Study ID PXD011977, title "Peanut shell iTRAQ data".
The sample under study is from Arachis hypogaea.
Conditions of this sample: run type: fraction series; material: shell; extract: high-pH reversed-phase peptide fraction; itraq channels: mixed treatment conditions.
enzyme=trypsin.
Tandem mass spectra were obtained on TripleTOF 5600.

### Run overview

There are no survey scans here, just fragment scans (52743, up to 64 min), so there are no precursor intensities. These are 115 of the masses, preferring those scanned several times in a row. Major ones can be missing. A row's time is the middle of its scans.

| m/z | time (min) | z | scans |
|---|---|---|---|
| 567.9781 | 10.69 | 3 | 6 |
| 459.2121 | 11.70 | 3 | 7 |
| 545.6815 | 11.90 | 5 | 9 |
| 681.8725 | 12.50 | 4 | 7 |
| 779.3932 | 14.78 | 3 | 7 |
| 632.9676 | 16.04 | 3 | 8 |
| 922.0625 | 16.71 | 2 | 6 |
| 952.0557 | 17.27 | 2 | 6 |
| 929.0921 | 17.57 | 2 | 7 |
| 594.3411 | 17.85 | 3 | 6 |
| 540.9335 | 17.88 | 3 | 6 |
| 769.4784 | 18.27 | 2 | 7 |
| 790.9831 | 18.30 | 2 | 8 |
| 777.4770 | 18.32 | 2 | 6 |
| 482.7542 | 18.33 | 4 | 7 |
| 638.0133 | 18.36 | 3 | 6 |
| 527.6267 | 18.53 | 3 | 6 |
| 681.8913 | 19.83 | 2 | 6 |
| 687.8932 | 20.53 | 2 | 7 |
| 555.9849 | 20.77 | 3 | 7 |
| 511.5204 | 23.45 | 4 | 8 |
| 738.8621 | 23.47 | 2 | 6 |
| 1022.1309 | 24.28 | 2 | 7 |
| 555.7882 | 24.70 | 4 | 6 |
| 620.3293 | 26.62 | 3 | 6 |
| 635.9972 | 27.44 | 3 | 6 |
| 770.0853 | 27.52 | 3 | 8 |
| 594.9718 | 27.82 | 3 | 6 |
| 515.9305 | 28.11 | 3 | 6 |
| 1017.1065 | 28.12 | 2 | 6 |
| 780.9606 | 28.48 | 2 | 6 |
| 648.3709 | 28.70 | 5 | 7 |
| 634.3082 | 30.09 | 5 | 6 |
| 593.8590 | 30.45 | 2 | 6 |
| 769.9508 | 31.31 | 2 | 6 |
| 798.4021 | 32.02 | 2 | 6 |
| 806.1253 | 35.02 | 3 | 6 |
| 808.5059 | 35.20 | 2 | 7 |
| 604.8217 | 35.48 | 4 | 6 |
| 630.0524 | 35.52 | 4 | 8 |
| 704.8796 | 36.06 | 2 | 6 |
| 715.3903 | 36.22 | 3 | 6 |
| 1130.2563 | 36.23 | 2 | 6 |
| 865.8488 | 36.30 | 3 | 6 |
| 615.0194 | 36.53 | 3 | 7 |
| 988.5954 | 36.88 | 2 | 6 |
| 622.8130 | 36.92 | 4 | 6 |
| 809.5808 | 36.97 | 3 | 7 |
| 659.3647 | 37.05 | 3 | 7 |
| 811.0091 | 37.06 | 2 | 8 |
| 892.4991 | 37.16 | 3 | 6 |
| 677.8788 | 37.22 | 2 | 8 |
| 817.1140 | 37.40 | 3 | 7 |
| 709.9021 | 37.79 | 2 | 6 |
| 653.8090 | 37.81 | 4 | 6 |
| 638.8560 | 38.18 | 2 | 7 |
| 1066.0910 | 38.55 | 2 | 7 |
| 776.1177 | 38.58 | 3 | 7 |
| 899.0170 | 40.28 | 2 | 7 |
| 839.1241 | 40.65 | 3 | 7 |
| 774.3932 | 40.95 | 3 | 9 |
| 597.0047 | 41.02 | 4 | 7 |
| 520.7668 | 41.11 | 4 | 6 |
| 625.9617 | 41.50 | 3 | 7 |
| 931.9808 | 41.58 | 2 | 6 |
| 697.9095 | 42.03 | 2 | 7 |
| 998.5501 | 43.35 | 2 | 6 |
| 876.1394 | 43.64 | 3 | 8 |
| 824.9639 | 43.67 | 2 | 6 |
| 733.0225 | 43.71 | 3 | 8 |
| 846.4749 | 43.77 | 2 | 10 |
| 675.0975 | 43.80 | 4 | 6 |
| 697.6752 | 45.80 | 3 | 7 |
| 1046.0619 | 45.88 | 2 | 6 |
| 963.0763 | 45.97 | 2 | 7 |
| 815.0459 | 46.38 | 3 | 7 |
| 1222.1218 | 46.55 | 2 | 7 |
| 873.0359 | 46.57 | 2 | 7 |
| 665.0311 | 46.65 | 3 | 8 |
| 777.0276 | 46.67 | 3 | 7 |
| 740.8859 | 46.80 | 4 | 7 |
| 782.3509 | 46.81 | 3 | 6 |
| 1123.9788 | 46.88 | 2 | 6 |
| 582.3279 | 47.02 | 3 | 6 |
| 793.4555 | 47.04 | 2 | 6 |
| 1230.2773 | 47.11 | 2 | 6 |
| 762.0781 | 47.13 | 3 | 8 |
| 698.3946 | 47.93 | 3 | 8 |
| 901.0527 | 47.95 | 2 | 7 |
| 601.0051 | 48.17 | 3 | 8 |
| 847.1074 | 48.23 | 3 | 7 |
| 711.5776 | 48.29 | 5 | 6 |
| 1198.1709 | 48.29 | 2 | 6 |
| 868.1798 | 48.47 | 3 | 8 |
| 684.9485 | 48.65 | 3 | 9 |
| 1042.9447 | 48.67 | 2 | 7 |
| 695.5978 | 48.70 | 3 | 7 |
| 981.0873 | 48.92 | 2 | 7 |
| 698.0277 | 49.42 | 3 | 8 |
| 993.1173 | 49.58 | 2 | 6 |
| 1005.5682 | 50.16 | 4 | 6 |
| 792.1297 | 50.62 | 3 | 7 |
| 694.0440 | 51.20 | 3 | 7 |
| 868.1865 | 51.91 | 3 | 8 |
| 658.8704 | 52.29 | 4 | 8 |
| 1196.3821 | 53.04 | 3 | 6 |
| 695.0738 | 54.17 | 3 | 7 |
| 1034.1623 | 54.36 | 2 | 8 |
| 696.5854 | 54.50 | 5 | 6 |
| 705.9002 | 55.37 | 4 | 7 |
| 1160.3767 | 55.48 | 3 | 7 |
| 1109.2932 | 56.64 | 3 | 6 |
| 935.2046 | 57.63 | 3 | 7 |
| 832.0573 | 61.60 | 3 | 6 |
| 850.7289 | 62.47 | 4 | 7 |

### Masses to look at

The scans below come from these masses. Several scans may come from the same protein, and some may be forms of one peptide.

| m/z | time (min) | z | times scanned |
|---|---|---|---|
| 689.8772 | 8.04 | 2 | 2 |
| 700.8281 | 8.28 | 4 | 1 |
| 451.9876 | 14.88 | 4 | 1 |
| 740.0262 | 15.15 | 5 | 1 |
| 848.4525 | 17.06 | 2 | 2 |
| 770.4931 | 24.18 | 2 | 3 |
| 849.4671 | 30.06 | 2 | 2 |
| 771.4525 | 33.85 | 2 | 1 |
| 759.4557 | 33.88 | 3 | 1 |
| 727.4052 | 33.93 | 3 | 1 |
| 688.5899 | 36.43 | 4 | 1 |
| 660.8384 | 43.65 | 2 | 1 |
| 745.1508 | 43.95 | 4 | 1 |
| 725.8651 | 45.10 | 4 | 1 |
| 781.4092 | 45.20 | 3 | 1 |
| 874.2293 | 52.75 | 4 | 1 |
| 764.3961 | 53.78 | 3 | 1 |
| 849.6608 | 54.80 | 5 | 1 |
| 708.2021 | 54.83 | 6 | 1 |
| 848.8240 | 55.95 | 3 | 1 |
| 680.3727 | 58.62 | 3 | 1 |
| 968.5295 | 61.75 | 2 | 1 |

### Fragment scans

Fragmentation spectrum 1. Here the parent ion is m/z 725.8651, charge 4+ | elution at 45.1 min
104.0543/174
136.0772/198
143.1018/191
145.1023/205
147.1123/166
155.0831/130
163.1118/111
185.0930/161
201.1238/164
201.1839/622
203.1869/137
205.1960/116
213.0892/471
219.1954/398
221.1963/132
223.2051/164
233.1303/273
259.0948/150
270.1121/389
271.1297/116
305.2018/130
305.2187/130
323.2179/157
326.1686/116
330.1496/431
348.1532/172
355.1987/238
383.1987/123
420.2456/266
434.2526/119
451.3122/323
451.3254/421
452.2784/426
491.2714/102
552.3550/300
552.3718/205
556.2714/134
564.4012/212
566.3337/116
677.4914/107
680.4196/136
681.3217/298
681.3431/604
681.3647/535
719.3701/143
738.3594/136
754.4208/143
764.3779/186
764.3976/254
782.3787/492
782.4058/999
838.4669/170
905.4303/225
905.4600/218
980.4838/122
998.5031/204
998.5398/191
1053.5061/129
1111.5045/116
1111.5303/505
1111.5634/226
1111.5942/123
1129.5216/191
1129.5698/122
Fragment matches:
451.31,y1 +K(+304.21)
552.37,y2 +T
680.42,y3 +Q
998.54,y6 +C(+57.02)GT
1111.59,y7 +I
764.40,y11 2+
452.28,b1 +(+304.21)-F
566.33,b3 +GG
681.34,b4 +D
782.41,b5 +T
1111.53,b8-H2O
326.17,internal PDI
348.15,internal PYS
104.05,immonium M
136.08,immonium Y
Suggested sequence: (+304.21)-FGGDTPYSLMFGPDIC(+57.02)GTQTK(+304.21)
Confidence: confident
Alternative assignments: none
Protein: Calreticulin (Ahy_B03g068215, A0A445A8Z7)

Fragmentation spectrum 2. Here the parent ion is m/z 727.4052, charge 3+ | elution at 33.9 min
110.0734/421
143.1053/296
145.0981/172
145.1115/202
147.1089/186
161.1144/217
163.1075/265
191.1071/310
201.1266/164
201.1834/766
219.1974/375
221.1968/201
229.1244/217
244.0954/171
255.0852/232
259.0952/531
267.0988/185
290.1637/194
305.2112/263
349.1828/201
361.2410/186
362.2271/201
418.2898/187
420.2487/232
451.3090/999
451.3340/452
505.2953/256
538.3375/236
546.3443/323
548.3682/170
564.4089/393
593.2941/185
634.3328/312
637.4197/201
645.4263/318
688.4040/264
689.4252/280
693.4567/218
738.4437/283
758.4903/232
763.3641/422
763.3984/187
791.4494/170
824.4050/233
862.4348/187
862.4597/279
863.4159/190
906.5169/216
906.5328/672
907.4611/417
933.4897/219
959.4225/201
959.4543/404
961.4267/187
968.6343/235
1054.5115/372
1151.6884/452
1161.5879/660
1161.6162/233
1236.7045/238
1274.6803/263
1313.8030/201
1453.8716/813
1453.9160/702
Fragment matches:
738.44,y3 +TWK(+304.21)
906.53,y5 +PA
505.30,b2 +(+304.21)-AE
634.33,b3 +E
763.36,b4 +E
862.43,b5 +V
933.49,b6 +A
1161.59,b8 +LD
1274.68,b9 +I
305.21,cleaved tag
Suggested sequence: (+304.21)-AEEEVALDIPATWK(+304.21)
Confidence: confident
Alternative assignments: none
Protein: NADP-dependent oxidoreductase domain-containing protein (Ahy_B04g069993, A0A444ZE62)

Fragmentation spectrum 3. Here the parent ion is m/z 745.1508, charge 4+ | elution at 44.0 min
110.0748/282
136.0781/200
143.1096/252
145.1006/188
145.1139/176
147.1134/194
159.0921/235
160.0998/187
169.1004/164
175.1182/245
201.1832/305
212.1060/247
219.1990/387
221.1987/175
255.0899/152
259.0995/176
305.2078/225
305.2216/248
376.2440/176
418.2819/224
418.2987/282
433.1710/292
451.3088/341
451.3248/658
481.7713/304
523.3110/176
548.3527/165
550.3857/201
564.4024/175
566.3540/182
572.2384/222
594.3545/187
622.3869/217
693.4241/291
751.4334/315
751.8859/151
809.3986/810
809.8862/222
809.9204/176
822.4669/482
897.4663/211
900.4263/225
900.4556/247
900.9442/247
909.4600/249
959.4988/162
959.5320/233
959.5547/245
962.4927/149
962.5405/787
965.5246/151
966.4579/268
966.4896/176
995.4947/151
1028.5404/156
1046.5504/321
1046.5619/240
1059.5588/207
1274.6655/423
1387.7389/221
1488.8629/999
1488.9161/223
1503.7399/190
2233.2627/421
Fragment matches:
451.32,y1 +K(+304.21)
751.43,y3 +WN
962.54,y5 +PN
481.77,y5 2+
622.39,b3 +(+304.21)-GLF
693.42,b4 +A
822.47,b5 +E
959.53,b6 +H
1046.56,b7 +S
1274.67,b9 +PM
1387.74,b10 +L
751.89,b11 2+ +D
809.40,b12 2+ +D
909.46,b14 2+ +IS
1028.54,b7-H2O
900.46,b14-H2O 2+
572.24,internal PMLDD
159.09,immonium W
Suggested sequence: (+304.21)-GLFAEHSPMLDDISVVPNWNK(+304.21)
Confidence: confident
Alternative assignments: none
Protein: Serine/threonine-protein phosphatase 2A activator (Ahy_A03g017035, A0A445E5B9)

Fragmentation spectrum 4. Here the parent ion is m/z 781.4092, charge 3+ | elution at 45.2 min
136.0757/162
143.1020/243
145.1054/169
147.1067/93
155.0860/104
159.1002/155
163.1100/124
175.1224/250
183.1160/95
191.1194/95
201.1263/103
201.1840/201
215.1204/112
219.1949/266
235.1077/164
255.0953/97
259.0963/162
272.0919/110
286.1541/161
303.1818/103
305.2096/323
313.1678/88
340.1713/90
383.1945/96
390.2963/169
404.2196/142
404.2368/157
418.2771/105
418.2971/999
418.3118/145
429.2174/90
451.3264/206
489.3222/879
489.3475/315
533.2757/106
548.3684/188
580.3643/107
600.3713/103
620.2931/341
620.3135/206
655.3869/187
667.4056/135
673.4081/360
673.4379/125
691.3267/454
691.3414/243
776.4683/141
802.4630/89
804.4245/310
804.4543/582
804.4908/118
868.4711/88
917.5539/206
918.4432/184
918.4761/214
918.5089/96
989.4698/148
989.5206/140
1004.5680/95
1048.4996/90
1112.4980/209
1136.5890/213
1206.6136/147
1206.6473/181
Fragment matches:
175.12,y1 +R
303.18,y2 +Q
404.22,y3 +T
533.28,y4 +E
620.29,y5 +S
691.34,y6 +A
804.42,y7 +L
918.48,y8 +N
989.52,y9 +A
1136.59,y10 +F
418.30,b1 +(+304.21)-I
489.35,b2 +A
673.41,b4 +PS
804.45,b5 +M
917.55,b6 +L
1004.57,b7 +S
1206.65,b9 +SD
286.15,y2-NH3
918.44,y17-H2O 2+
390.30,a1
776.47,a5
429.22,internal PSML
Suggested sequence: (+304.21)-IAPSMLSSDFANLASETQR
Confidence: confident
Alternative assignments: none
Protein: Ribulose-phosphate 3-epimerase (Ahy_A10g047817, A0A445B3J5)

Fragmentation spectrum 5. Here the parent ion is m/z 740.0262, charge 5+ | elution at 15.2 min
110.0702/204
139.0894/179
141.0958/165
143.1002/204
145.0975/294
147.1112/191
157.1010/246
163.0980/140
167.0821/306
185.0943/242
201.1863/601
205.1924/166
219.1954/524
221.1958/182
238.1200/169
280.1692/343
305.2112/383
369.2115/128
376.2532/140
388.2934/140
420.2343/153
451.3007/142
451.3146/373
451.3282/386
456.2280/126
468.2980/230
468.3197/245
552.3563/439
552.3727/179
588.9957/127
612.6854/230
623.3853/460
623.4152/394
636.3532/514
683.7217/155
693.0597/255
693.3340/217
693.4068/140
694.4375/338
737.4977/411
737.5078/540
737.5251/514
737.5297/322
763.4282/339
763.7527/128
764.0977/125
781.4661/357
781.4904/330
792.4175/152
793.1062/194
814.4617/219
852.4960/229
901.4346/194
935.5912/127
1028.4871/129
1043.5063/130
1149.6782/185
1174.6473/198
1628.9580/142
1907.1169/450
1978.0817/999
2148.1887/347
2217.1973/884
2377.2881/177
Fragment matches:
451.31,y1 +K(+304.21)
552.37,y2 +T
623.42,y3 +A
694.44,y4 +A
781.47,y5 +S
852.50,y6 +A
1149.68,y9 +PSL
737.51,b1 +(+304.21)-K(+304.21)
935.59,b3 +PT
468.32,b3 2+
693.41,b7 2+
814.46,b9 2+ +QN
589.00,b10 3+ +H
612.69,b11 3+ +A
636.35,b12 3+ +A
1978.08,b13 +A
693.06,b14 3+ +V
2148.19,b15 +A
2377.29,b18 +SAA
793.11,b18 3+
2217.20,b16-H2O
369.21,internal APSL
110.07,immonium H
305.21,cleaved tag
Suggested sequence: (+304.21)-K(+304.21)PTPPQQQNHAAAVASAAVAPSLASAATK(+304.21)
Confidence: confident
Alternative assignments: none
Protein: Activator of Hsp90 ATPase AHSA1-like N-terminal domain-containing protein (Ahy_A06g026620, A0A445CL31)

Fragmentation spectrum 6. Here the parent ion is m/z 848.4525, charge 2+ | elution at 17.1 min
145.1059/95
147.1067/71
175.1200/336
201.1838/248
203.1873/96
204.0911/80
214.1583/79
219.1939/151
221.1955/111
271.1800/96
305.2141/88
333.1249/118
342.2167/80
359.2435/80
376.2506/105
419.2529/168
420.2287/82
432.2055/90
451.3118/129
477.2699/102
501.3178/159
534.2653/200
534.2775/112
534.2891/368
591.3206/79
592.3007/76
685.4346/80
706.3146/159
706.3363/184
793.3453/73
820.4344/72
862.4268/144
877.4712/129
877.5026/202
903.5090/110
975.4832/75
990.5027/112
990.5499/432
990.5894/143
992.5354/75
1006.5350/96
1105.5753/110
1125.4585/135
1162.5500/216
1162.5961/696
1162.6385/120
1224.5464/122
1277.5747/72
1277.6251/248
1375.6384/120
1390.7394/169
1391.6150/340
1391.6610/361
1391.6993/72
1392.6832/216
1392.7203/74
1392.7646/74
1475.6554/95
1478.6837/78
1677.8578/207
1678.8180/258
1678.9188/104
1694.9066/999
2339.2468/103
Fragment matches:
175.12,y1 +R
359.24,y3 +AI
685.43,y6 +NVI
903.51,y8 +SM
990.55,y9 +S
1105.58,y10 +D
1162.60,y11 +G
1277.63,y12 +D
419.25,b1 +(+304.21)-N
534.28,b2 +D
706.34,b4 +GD
1125.46,b8
1224.55,b9 +V
271.18,y2-NH3
342.22,y3-NH3
1391.66,b11-NH3
333.12,internal SMN
305.21,cleaved tag
Suggested sequence: (+304.21)-NDGDSSMNVIAIR
Confidence: confident
Alternative assignments: none
Protein: Translocon-associated protein subunit alpha (Ahy_B03g067769, A0A445A7P6)

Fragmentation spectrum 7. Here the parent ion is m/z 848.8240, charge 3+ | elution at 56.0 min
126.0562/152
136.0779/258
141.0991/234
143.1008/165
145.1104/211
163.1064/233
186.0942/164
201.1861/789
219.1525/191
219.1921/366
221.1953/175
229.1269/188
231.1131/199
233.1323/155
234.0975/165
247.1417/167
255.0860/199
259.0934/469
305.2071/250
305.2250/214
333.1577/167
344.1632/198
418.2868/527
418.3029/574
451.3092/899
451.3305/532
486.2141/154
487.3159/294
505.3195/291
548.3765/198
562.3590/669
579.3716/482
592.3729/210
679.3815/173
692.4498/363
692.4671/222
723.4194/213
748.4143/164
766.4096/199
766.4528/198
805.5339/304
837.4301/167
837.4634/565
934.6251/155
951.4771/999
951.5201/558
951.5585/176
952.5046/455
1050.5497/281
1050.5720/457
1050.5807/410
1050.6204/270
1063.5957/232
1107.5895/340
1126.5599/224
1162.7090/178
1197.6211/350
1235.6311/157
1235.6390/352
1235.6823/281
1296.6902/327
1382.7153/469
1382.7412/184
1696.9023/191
Fragment matches:
451.31,y1 +K(+304.21)
579.37,y2 +Q
692.47,y3 +L
805.53,y4 +I
1162.71,y7 +VEE
418.30,b1 +(+304.21)-L
505.32,b2 +S
679.38,b4 +SS
766.41,b5 +S
837.46,b6 +A
951.52,b7 +N
1050.57,b8 +V
1107.59,b9 +G
1235.64,b10 +Q
1382.72,b11 +F
562.36,y2-NH3
487.32,b2-H2O
748.41,b5-H2O
Suggested sequence: (+304.21)-LSSSSANVGQFVEEILQK(+304.21)
Confidence: confident
Alternative assignments: none
Protein: YbaK/aminoacyl-tRNA synthetase-associated domain-containing protein (Ahy_A07g033654, A0A445C9R6)

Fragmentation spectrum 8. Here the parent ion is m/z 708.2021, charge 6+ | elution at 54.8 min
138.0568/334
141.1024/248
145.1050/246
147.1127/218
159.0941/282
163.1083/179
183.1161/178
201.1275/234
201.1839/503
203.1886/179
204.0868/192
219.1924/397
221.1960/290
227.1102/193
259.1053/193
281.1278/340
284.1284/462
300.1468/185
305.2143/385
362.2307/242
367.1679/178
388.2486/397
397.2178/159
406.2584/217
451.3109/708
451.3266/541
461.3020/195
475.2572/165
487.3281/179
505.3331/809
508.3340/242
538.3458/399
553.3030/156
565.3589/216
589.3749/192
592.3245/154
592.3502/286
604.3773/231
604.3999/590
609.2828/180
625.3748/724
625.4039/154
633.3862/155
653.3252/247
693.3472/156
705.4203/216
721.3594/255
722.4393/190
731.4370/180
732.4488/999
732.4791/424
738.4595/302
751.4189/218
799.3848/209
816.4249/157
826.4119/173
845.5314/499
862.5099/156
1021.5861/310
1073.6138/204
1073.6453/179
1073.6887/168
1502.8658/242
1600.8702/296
Fragment matches:
451.31,y1 +K(+304.21)
538.35,y2 +S
625.37,y3 +S
738.46,y4 +L
1021.59,y7 +GPE
406.26,b1 +(+304.21)-T
505.33,b2 +V
604.40,b3 +V
732.45,b4 +Q
845.53,b5 +I
1073.65,b7 +ID
Suggested sequence: (+304.21)-TVVQIIDPSNTPNSLGTTFMMDNVLTEGPELSSK(+304.21)
Confidence: probable
Alternative assignments: none
Protein: Dirigent protein (Ahy_B03g067530, A0A445A752)

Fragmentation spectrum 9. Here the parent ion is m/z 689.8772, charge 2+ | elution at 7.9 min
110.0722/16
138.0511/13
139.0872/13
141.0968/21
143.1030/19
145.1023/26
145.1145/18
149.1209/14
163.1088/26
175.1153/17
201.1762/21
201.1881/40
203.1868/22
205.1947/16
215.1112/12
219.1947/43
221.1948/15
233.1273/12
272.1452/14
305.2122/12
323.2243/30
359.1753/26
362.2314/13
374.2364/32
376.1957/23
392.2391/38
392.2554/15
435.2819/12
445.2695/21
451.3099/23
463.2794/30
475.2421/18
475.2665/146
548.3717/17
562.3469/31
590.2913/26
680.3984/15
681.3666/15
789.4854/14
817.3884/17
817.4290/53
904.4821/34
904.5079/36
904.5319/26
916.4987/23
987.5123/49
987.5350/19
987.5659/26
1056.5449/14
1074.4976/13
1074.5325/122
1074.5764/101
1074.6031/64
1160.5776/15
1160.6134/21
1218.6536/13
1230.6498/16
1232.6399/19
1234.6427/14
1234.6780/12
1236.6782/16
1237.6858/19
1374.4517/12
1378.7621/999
Fragment matches:
376.20,y4
475.27,y5 +V
590.29,y6 +D
817.43,y8 +QV
916.50,y9 +V
987.51,y10 +A
392.24,b1 +(+304.21)-S
463.28,b2 +A
562.35,b3 +V
789.49,b5 +QV
904.51,b6 +D
215.11,y2-NH3
445.27,b2-H2O
435.28,a2
681.37,p-NH3 2+
1378.76,p
305.21,cleaved tag
Suggested sequence: (+304.21)-SAVQVDVSGGR
Confidence: confident
Alternative assignments: none
Protein: 40S ribosomal protein S7 (Ahy_B05g075091, A0A444Z0F7)

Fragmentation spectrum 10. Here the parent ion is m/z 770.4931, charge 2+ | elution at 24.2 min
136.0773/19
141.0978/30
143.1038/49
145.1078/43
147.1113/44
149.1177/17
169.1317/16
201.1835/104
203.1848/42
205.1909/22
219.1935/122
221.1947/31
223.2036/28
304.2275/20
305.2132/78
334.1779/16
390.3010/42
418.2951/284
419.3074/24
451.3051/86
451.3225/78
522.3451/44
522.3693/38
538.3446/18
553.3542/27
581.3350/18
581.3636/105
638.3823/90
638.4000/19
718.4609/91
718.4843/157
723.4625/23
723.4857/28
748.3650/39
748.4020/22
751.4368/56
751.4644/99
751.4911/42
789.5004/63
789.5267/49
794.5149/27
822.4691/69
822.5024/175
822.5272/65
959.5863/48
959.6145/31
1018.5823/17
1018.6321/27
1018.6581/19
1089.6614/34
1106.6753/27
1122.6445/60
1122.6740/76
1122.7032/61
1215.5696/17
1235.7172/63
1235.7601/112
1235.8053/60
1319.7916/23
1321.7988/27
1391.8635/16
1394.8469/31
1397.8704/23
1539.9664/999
Fragment matches:
451.32,y1 +K(+304.21)
522.35,y2 +A
718.48,y4 +PV
789.53,y5 +A
959.61,y7 +GL
1122.67,y8 +Y
418.30,b1 +(+304.21)-L
581.36,b2 +Y
638.38,b3 +G
751.46,b4 +L
822.50,b5 +A
1018.63,b7 +PV
1089.66,b8 +A
390.30,a1
553.35,a2
1539.97,p
334.18,internal YGL
136.08,immonium Y
305.21,cleaved tag
Suggested sequence: (+304.21)-LYGLAPVAK(+304.21)
Confidence: confident
Alternative assignments: none
Protein: caffeate O-methyltransferase (Ahy_A10g048910, A0A445B683)

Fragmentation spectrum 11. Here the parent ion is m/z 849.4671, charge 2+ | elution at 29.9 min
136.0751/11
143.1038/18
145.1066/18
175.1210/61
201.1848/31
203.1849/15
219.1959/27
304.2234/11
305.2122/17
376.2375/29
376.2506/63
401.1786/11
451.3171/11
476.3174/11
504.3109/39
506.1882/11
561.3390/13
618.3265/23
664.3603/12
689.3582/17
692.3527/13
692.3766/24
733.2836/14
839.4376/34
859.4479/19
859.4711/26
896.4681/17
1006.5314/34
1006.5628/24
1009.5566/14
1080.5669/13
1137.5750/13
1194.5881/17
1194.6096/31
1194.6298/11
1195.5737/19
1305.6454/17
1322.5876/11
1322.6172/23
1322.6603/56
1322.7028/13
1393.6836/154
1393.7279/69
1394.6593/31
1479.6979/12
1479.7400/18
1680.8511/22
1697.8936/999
Fragment matches:
175.12,y1 +R
618.33,y5
689.36,y6 +A
859.47,y8 +GL
1006.53,y9 +F
1137.58,y10 +M
1194.59,y11 +G
1322.66,y12 +Q
376.25,b1 +(+304.21)-A
504.31,b2 +Q
561.34,b3 +G
692.38,b4 +M
839.44,b5 +F
896.47,b6 +G
1009.56,b7 +L
1080.57,b8 +A
401.18,y3-NH3
1305.65,y12-NH3
476.32,a2
1697.89,p
305.21,cleaved tag
Suggested sequence: (+304.21)-AQGMFGLASIQDR
Confidence: confident
Alternative assignments: none
Protein: a variant or close relative of Dirigent protein (Ahy_B03g067530, A0A445A752)

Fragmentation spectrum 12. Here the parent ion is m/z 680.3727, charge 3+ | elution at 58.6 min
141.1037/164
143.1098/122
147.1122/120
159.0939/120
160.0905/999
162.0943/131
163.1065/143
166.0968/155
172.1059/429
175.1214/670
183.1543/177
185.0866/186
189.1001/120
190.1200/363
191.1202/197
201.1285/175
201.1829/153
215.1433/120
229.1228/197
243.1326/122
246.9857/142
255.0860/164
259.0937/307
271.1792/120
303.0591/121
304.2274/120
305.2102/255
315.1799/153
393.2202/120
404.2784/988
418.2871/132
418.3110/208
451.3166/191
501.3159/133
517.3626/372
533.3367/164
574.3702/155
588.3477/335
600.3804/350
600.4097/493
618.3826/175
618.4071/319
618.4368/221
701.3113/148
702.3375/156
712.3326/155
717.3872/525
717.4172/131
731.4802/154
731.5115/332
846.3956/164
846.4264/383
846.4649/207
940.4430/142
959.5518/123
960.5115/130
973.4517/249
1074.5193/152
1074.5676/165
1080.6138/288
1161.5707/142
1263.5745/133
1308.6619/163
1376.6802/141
Fragment matches:
175.12,y1 +R
501.32,y4 +NVL
588.35,y5 +S
717.39,y6 +E
846.43,y7 +E
1161.57,y10 +SDL
1308.66,y11 +F
404.28,b1 +(+304.21)-V
517.36,b2 +I
618.41,b3 +T
731.51,b4 +I
1080.61,b7 +FSD
271.18,y2-NH3
600.41,b3-H2O
305.21,cleaved tag
Suggested sequence: (+304.21)-VITIFSDLEESNVLR
Confidence: confident
Alternative assignments: none
Protein: Exocyst complex component SEC5 (Ahy_B09g099205, A0A444XT48)

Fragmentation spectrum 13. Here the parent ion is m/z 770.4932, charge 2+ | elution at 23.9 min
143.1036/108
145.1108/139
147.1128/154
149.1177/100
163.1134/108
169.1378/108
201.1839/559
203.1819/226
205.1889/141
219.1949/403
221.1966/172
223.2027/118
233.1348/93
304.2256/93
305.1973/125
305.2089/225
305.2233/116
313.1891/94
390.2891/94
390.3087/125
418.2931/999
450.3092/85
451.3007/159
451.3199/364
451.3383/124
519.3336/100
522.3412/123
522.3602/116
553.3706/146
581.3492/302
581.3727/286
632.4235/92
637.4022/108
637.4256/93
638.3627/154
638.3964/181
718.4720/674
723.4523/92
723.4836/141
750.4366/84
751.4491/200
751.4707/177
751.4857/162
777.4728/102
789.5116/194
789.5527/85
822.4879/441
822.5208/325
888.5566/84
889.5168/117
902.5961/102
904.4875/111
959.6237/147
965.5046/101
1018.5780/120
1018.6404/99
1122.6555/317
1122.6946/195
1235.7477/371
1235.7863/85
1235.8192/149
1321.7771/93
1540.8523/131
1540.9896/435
Same precursor as scan 10 and at about the same time. Recurring here: scan 10's b4, b5, b7, y1, y4, y5, y7 and y8.
Fragment matches:
451.32,y1 +K(+304.21)
522.36,y2 +A
718.47,y4 +PV
789.51,y5 +A
902.60,y6 +L
959.62,y7 +G
1122.69,y8 +Y
418.29,b1 +(+304.21)-L
581.35,b2 +Y
751.47,b4 +GL
822.49,b5 +A
1018.64,b7 +PV
390.31,a1
553.37,a2
Suggested sequence: (+304.21)-LYGLAPVAK(+304.21)
Confidence: confident
Alternative assignments: none
Protein: caffeate O-methyltransferase (Ahy_A10g048910, A0A445B683)

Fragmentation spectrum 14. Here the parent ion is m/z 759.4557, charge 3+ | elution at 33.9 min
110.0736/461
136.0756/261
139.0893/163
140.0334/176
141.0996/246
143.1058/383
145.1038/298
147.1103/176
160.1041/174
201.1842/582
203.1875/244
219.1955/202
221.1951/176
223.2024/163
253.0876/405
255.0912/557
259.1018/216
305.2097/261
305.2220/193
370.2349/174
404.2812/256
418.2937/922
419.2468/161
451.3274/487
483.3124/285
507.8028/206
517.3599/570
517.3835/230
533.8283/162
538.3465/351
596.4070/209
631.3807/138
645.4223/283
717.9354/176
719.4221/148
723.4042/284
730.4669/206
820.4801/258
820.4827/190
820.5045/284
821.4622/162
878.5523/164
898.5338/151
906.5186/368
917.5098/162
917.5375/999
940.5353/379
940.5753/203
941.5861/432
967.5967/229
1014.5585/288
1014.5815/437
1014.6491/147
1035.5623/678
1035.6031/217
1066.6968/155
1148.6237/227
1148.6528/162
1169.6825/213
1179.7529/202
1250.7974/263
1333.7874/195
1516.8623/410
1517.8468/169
Fragment matches:
538.35,y2 +SK(+304.21)
820.48,y5 +PGQ
917.54,y6 +P
1014.58,y7 +P
507.80,y7 2+
1516.86,y11
418.29,b1 +(+304.21)-L
517.36,b2 +V
645.42,b3 +Q
906.52,b5 +NF
1035.56,b6 +E
1148.65,b7 +L
305.21,cleaved tag
Suggested sequence: (+304.21)-LVQNFELLPPPGQSK(+304.21) at M+1
Confidence: confident
Alternative assignments: none
Protein: Trans-cinnamate 4-monooxygenase (Ahy_B01g051596, A0A445AMC5)

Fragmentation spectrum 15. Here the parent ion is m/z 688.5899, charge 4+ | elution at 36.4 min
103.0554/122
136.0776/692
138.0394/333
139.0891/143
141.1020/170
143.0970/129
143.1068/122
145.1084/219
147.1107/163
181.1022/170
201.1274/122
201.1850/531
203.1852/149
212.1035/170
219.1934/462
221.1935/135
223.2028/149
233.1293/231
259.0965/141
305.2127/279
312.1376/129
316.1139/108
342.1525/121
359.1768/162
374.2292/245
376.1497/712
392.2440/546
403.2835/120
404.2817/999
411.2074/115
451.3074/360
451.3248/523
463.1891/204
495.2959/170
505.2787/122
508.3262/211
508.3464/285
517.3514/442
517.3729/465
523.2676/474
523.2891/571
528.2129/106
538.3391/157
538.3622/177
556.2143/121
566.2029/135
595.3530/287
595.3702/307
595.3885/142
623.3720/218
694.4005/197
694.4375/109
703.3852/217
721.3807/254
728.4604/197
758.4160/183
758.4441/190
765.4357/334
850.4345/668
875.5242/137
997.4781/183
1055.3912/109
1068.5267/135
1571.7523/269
Fragment matches:
451.32,y1 +K(+304.21)
508.35,y2 +G
623.37,y3 +D
694.40,y4 +A
765.44,y5 +A
392.24,b1 +(+304.21)-S
523.29,b2 +M
721.38,b4 +PT
850.43,b5 +E
997.48,b6 +F
1068.53,b7 +A
505.28,b2-H2O
703.39,b4-H2O
495.30,a2
316.11,internal AED
376.15,internal PYD
136.08,immonium Y
305.21,cleaved tag
Suggested sequence: (+304.21)-SMPTEFAEDSPYDLVAADGK(+304.21)
Confidence: confident
Alternative assignments: none
Protein: SGNH hydrolase-type esterase domain-containing protein (Ahy_B10g102664, A0A444X297)

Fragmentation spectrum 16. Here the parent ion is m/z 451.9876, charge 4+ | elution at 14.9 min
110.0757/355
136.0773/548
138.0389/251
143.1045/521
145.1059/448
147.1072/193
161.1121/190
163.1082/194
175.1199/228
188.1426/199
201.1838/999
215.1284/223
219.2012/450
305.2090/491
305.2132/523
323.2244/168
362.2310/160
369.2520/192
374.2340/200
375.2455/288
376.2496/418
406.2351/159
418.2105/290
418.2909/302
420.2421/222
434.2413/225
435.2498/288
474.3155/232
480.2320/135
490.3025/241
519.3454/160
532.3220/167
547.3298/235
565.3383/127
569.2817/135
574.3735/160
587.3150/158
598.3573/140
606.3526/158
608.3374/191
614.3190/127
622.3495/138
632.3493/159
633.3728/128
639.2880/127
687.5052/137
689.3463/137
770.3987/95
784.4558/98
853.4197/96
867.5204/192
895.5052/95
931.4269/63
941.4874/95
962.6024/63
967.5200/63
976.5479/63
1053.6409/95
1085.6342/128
Fragment matches: none made
Suggested sequence: not identified

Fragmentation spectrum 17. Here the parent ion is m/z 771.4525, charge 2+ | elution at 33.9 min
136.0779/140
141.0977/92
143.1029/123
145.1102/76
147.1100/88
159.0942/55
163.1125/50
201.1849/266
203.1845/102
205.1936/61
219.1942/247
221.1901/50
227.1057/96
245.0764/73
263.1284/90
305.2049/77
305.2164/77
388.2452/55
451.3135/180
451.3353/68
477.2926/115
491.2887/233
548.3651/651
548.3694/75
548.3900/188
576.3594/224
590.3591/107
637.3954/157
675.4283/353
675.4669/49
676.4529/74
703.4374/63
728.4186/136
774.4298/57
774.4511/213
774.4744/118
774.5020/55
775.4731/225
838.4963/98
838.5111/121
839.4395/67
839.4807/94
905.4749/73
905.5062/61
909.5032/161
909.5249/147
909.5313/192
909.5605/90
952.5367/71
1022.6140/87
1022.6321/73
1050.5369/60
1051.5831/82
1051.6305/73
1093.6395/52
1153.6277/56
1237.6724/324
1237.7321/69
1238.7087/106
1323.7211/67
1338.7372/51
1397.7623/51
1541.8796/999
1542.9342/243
Fragment matches:
451.31,y1 +K(+304.21)
637.40,y2 +W
952.54,y5 +LSD
491.29,b1 +(+304.21)-W
590.36,b2 +V
703.44,b3 +L
905.51,b5 +SD
1541.88,p
159.09,immonium W
Suggested sequence: (+304.21)-WVLSDWK(+304.21)
Confidence: probable
Alternative assignments: none
Protein: Calreticulin (Ahy_B03g068215, A0A445A8Z7)
Likely interfering peptide: (+304.21)-TAVVYALADEAEPEPK(+304.21) (3+, m/z 771.10): b2 477.29, y2 548.37, b3 576.36, b4 675.43, b5 838.50, b6 909.53, b7 1022.61

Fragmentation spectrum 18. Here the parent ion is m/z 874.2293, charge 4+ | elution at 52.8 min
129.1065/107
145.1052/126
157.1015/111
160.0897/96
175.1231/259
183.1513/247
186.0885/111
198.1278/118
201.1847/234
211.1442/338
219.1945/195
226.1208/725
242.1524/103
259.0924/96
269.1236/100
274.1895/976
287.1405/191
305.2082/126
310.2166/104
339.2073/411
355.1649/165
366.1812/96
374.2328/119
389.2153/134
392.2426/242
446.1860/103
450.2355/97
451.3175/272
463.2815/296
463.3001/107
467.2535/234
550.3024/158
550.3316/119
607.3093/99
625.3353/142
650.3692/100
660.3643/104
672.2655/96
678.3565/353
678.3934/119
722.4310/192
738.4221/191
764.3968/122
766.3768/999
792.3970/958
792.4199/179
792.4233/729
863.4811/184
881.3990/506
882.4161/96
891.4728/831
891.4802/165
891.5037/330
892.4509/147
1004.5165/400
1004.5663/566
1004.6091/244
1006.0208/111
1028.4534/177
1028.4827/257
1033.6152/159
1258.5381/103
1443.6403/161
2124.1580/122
Fragment matches: none made
Suggested sequence: none found

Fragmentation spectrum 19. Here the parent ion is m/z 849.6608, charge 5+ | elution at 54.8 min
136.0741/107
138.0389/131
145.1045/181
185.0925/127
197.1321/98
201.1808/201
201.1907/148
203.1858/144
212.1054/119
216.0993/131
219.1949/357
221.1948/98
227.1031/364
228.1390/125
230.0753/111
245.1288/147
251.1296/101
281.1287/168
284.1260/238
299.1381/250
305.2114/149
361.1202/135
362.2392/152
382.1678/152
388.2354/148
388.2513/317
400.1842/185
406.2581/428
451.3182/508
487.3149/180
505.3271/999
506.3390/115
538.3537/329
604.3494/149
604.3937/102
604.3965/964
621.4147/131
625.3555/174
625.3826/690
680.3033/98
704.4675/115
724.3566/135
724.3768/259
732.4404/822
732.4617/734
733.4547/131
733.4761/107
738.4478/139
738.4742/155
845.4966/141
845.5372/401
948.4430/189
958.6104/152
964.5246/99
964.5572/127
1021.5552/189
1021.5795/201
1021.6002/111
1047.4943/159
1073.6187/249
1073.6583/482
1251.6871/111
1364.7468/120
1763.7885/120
The same neutral mass as scan 8, at another charge and at about the same time. The peaks in common include scan 8's b4, b5, b7, y1, y2, y3, y4 and y7.
Fragment matches:
451.32,y1 +K(+304.21)
538.35,y2 +S
625.38,y3 +S
738.47,y4 +L
964.56,y6 +PE
1021.58,y7 +G
1251.69,y9 +TE
1364.75,y10 +L
406.26,b1 +(+304.21)-T
505.33,b2 +V
604.40,b3 +V
732.46,b4 +Q
845.54,b5 +I
958.61,b6 +I
1073.66,b7 +D
487.31,b2-H2O
185.09,internal PS
216.10,internal NT
227.10,internal PE
230.08,internal DN
284.13,internal EGP
361.12,internal MDN
400.18,internal PSNT
305.21,cleaved tag
Suggested sequence: (+304.21)-TVVQIIDPSNTPNSLGTTFMMDNVLTEGPELSSK(+304.21)
Confidence: probable
Alternative assignments: none
Protein: Dirigent protein (Ahy_B03g067530, A0A445A752)

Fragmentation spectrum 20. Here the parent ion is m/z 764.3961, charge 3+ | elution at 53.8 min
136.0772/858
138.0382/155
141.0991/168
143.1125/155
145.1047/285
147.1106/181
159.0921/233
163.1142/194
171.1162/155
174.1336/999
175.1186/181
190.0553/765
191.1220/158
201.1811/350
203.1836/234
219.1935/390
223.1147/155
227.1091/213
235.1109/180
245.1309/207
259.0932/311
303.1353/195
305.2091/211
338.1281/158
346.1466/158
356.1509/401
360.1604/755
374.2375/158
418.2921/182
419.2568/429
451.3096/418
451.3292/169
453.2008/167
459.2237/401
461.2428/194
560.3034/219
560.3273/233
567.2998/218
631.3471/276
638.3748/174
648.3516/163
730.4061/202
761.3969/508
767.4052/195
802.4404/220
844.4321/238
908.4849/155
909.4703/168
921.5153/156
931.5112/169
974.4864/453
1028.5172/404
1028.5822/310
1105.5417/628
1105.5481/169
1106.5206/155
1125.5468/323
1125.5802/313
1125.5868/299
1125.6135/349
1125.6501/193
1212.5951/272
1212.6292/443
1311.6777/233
Fragment matches:
175.12,y1 +R
461.24,y5
802.44,y8 +ELV
1028.52,y10 +PE
1125.59,y11 +P
1212.63,y12 +S
1311.68,y13 +V
190.06,b1 +(+42.01)-M(+15.99)
303.14,b2 +L
360.16,b3 +G
459.22,b4 +V
Suggested sequence: (+42.01)-M(+15.99)LGVFSSSIVSPPEELVAAGSR
Confidence: confident
Alternative assignments: none
Protein: DUF3700 domain-containing protein (Ahy_A04g021262, A0A445DK59)

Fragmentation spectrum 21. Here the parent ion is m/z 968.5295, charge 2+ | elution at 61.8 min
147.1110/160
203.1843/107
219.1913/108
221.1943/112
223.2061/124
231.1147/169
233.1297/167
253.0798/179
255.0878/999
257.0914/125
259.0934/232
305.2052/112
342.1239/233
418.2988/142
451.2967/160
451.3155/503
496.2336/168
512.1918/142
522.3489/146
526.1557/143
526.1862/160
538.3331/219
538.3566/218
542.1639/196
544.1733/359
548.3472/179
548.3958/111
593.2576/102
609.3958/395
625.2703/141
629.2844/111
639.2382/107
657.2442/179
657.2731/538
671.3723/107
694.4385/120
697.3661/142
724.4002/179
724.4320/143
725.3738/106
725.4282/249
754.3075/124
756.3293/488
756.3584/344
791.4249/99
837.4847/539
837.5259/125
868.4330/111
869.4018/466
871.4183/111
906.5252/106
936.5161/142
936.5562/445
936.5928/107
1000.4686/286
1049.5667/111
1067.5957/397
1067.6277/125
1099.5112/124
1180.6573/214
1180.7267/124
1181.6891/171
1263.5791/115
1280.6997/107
Fragment matches:
451.32,y1 +K(+304.21)
522.35,y2 +A
724.43,y4 +AM
837.53,y5 +L
936.59,y6 +V
1181.69,y8 +MN
1099.51,b7
936.52,p-CH4SO 2+
Suggested sequence: (+304.21)-M(+15.99)DSTMNVLAMAK(+304.21)
Confidence: likely
Alternative assignments: (+304.21)-MDSTM(+15.99)NVLAMAK(+304.21) (unlikely)
Protein: Uncharacterized protein (Ahy_A03g015506, A0A445E0J9)

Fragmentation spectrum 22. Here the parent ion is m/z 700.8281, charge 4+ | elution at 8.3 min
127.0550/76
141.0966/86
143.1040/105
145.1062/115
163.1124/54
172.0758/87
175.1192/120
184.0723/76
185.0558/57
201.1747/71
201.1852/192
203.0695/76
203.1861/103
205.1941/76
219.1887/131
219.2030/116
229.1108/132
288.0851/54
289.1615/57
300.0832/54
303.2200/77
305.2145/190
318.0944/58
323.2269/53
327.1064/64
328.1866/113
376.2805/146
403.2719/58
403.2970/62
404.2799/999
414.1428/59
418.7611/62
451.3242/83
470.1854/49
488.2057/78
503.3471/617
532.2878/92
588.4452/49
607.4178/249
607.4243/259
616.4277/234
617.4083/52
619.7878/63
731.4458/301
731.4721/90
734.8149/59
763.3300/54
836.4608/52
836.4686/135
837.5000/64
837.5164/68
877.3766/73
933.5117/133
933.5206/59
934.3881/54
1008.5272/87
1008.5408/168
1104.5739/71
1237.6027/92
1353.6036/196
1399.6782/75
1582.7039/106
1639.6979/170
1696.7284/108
Fragment matches:
175.12,y1 +R
607.42,y2 +K(+304.21)
1008.54,y7
619.79,y9 2+ +DD
1353.60,y10 +D
734.81,y11 2+ +D
763.33,y12 2+ +G
1582.70,y13 +G
1639.70,y14 +G
1696.73,y15 +G
877.38,y16 2+ +G
934.39,y18 2+ +GG
404.28,b1 +(+304.21)-V
503.35,b2 +V
616.43,b3 +L
731.47,b4 +D
933.52,b6 +SD
1104.57,b9 +GGG
933.51,y6-H2O
376.28,a1
588.45,a3
300.08,internal DSD-H2O
318.09,internal DSD
328.19,internal VLD
Suggested sequence: (+304.21)-VVLDSDGGGGGGGDDDDGDGGDK(+304.21)R
Confidence: confident
Alternative assignments: none
Protein: signal peptidase I (Ahy_A03g014392, A0A445DXM4)

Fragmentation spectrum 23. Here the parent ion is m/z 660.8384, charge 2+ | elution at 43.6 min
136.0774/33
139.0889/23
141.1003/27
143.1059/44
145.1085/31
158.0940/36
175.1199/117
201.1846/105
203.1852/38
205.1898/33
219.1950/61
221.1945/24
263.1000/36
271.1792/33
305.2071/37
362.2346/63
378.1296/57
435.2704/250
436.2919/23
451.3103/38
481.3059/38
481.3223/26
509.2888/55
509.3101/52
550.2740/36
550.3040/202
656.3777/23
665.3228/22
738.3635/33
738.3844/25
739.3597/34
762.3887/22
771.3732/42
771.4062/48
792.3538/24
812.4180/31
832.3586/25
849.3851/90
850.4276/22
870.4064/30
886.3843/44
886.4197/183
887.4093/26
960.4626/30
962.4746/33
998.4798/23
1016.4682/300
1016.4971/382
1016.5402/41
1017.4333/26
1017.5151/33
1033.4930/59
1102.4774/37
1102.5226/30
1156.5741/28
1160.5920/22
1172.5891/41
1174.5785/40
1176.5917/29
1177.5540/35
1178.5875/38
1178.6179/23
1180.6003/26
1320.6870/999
Fragment matches:
175.12,y1 +R
435.27,y3 +FL
550.30,y4 +D
665.32,y5 +D
362.23,b1 +(+304.21)-G
509.31,b2 +F
656.38,b3 +F
771.41,b4 +D
886.42,b5 +D
1033.49,b6 +F
158.09,y1-NH3
271.18,y2-NH3
481.31,a2
1320.69,p
378.13,internal FDD
Suggested sequence: (+304.21)-GFFDDFLR
Confidence: confident
Alternative assignments: none
Protein: Thioesterase domain-containing protein (Ahy_B02g058044, A0A445ADQ1)

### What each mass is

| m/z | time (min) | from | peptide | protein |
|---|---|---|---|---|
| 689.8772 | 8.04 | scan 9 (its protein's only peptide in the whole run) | (+304.21)-SAVQVDVSGGR | 40S ribosomal protein S7 (A0A444Z0F7) (rests on one peptide) |
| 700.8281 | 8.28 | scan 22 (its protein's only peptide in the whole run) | (+304.21)-VVLDSDGGGGGGGDDDDGDGGDK(+304.21)R | signal peptidase I (A0A445DXM4) (rests on one peptide) |
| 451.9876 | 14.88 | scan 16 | unlabelled | - |
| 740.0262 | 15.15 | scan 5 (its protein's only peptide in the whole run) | (+304.21)-K(+304.21)PTPPQQQNHAAAVASAAVAPSLASAATK(+304.21) | Activator of Hsp90 ATPase AHSA1-like N-terminal domain-containing protein (A0A445CL31) (rests on one peptide) |
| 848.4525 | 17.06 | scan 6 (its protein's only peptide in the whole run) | (+304.21)-NDGDSSMNVIAIR | Translocon-associated protein subunit alpha (A0A445A7P6) (rests on one peptide) |
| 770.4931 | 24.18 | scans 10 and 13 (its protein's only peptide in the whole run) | (+304.21)-LYGLAPVAK(+304.21) | caffeate O-methyltransferase (A0A445B683) (rests on one peptide) |
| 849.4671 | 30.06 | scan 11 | (+304.21)-AQGMFGLASIQDR | a variant or close relative of Dirigent protein (A0A445A752) |
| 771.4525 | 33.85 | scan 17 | (+304.21)-WVLSDWK(+304.21) | Calreticulin (A0A445A8Z7) |
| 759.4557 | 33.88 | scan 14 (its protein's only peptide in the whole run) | (+304.21)-LVQNFELLPPPGQSK(+304.21) at M+1 | Trans-cinnamate 4-monooxygenase (A0A445AMC5) (rests on one peptide) |
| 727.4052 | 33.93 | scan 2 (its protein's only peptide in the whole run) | (+304.21)-AEEEVALDIPATWK(+304.21) | NADP-dependent oxidoreductase domain-containing protein (A0A444ZE62) (rests on one peptide) |
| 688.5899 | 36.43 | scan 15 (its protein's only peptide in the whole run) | (+304.21)-SMPTEFAEDSPYDLVAADGK(+304.21) | SGNH hydrolase-type esterase domain-containing protein (A0A444X297) (rests on one peptide) |
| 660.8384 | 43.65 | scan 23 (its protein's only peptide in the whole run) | (+304.21)-GFFDDFLR | Thioesterase domain-containing protein (A0A445ADQ1) (rests on one peptide) |
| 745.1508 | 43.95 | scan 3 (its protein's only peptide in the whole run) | (+304.21)-GLFAEHSPMLDDISVVPNWNK(+304.21) | Serine/threonine-protein phosphatase 2A activator (A0A445E5B9) (rests on one peptide) |
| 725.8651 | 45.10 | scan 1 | (+304.21)-FGGDTPYSLMFGPDIC(+57.02)GTQTK(+304.21) | Calreticulin (A0A445A8Z7) |
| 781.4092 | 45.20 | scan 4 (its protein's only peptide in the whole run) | (+304.21)-IAPSMLSSDFANLASETQR | Ribulose-phosphate 3-epimerase (A0A445B3J5) (rests on one peptide) |
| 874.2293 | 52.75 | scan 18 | unlabelled | - |
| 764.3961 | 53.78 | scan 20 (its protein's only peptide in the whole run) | (+42.01)-M(+15.99)LGVFSSSIVSPPEELVAAGSR | DUF3700 domain-containing protein (A0A445DK59) (rests on one peptide) |
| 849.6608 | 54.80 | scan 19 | (+304.21)-TVVQIIDPSNTPNSLGTTFMMDNVLTEGPELSSK(+304.21) | Dirigent protein (A0A445A752) |
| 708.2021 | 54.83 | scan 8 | (+304.21)-TVVQIIDPSNTPNSLGTTFMMDNVLTEGPELSSK(+304.21) | Dirigent protein (A0A445A752) |
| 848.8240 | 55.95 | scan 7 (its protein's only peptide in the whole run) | (+304.21)-LSSSSANVGQFVEEILQK(+304.21) | YbaK/aminoacyl-tRNA synthetase-associated domain-containing protein (A0A445C9R6) (rests on one peptide) |
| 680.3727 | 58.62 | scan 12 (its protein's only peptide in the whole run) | (+304.21)-VITIFSDLEESNVLR | Exocyst complex component SEC5 (A0A444XT48) (rests on one peptide) |
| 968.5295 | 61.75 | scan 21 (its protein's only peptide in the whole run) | (+304.21)-M(+15.99)DSTMNVLAMAK(+304.21) (site uncertain) | Uncharacterized protein (A0A445E0J9) (rests on one peptide) |

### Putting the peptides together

- Scans 1 and 17: 2 peptides of Calreticulin (Ahy_B03g068215, A0A445A8Z7). These scans cover residues 46-52 and 133-153 of its 447 residues.
- Scans 8, 11 and 19: 2 peptides of Dirigent protein (Ahy_B03g067530, A0A445A752) or of its close relatives.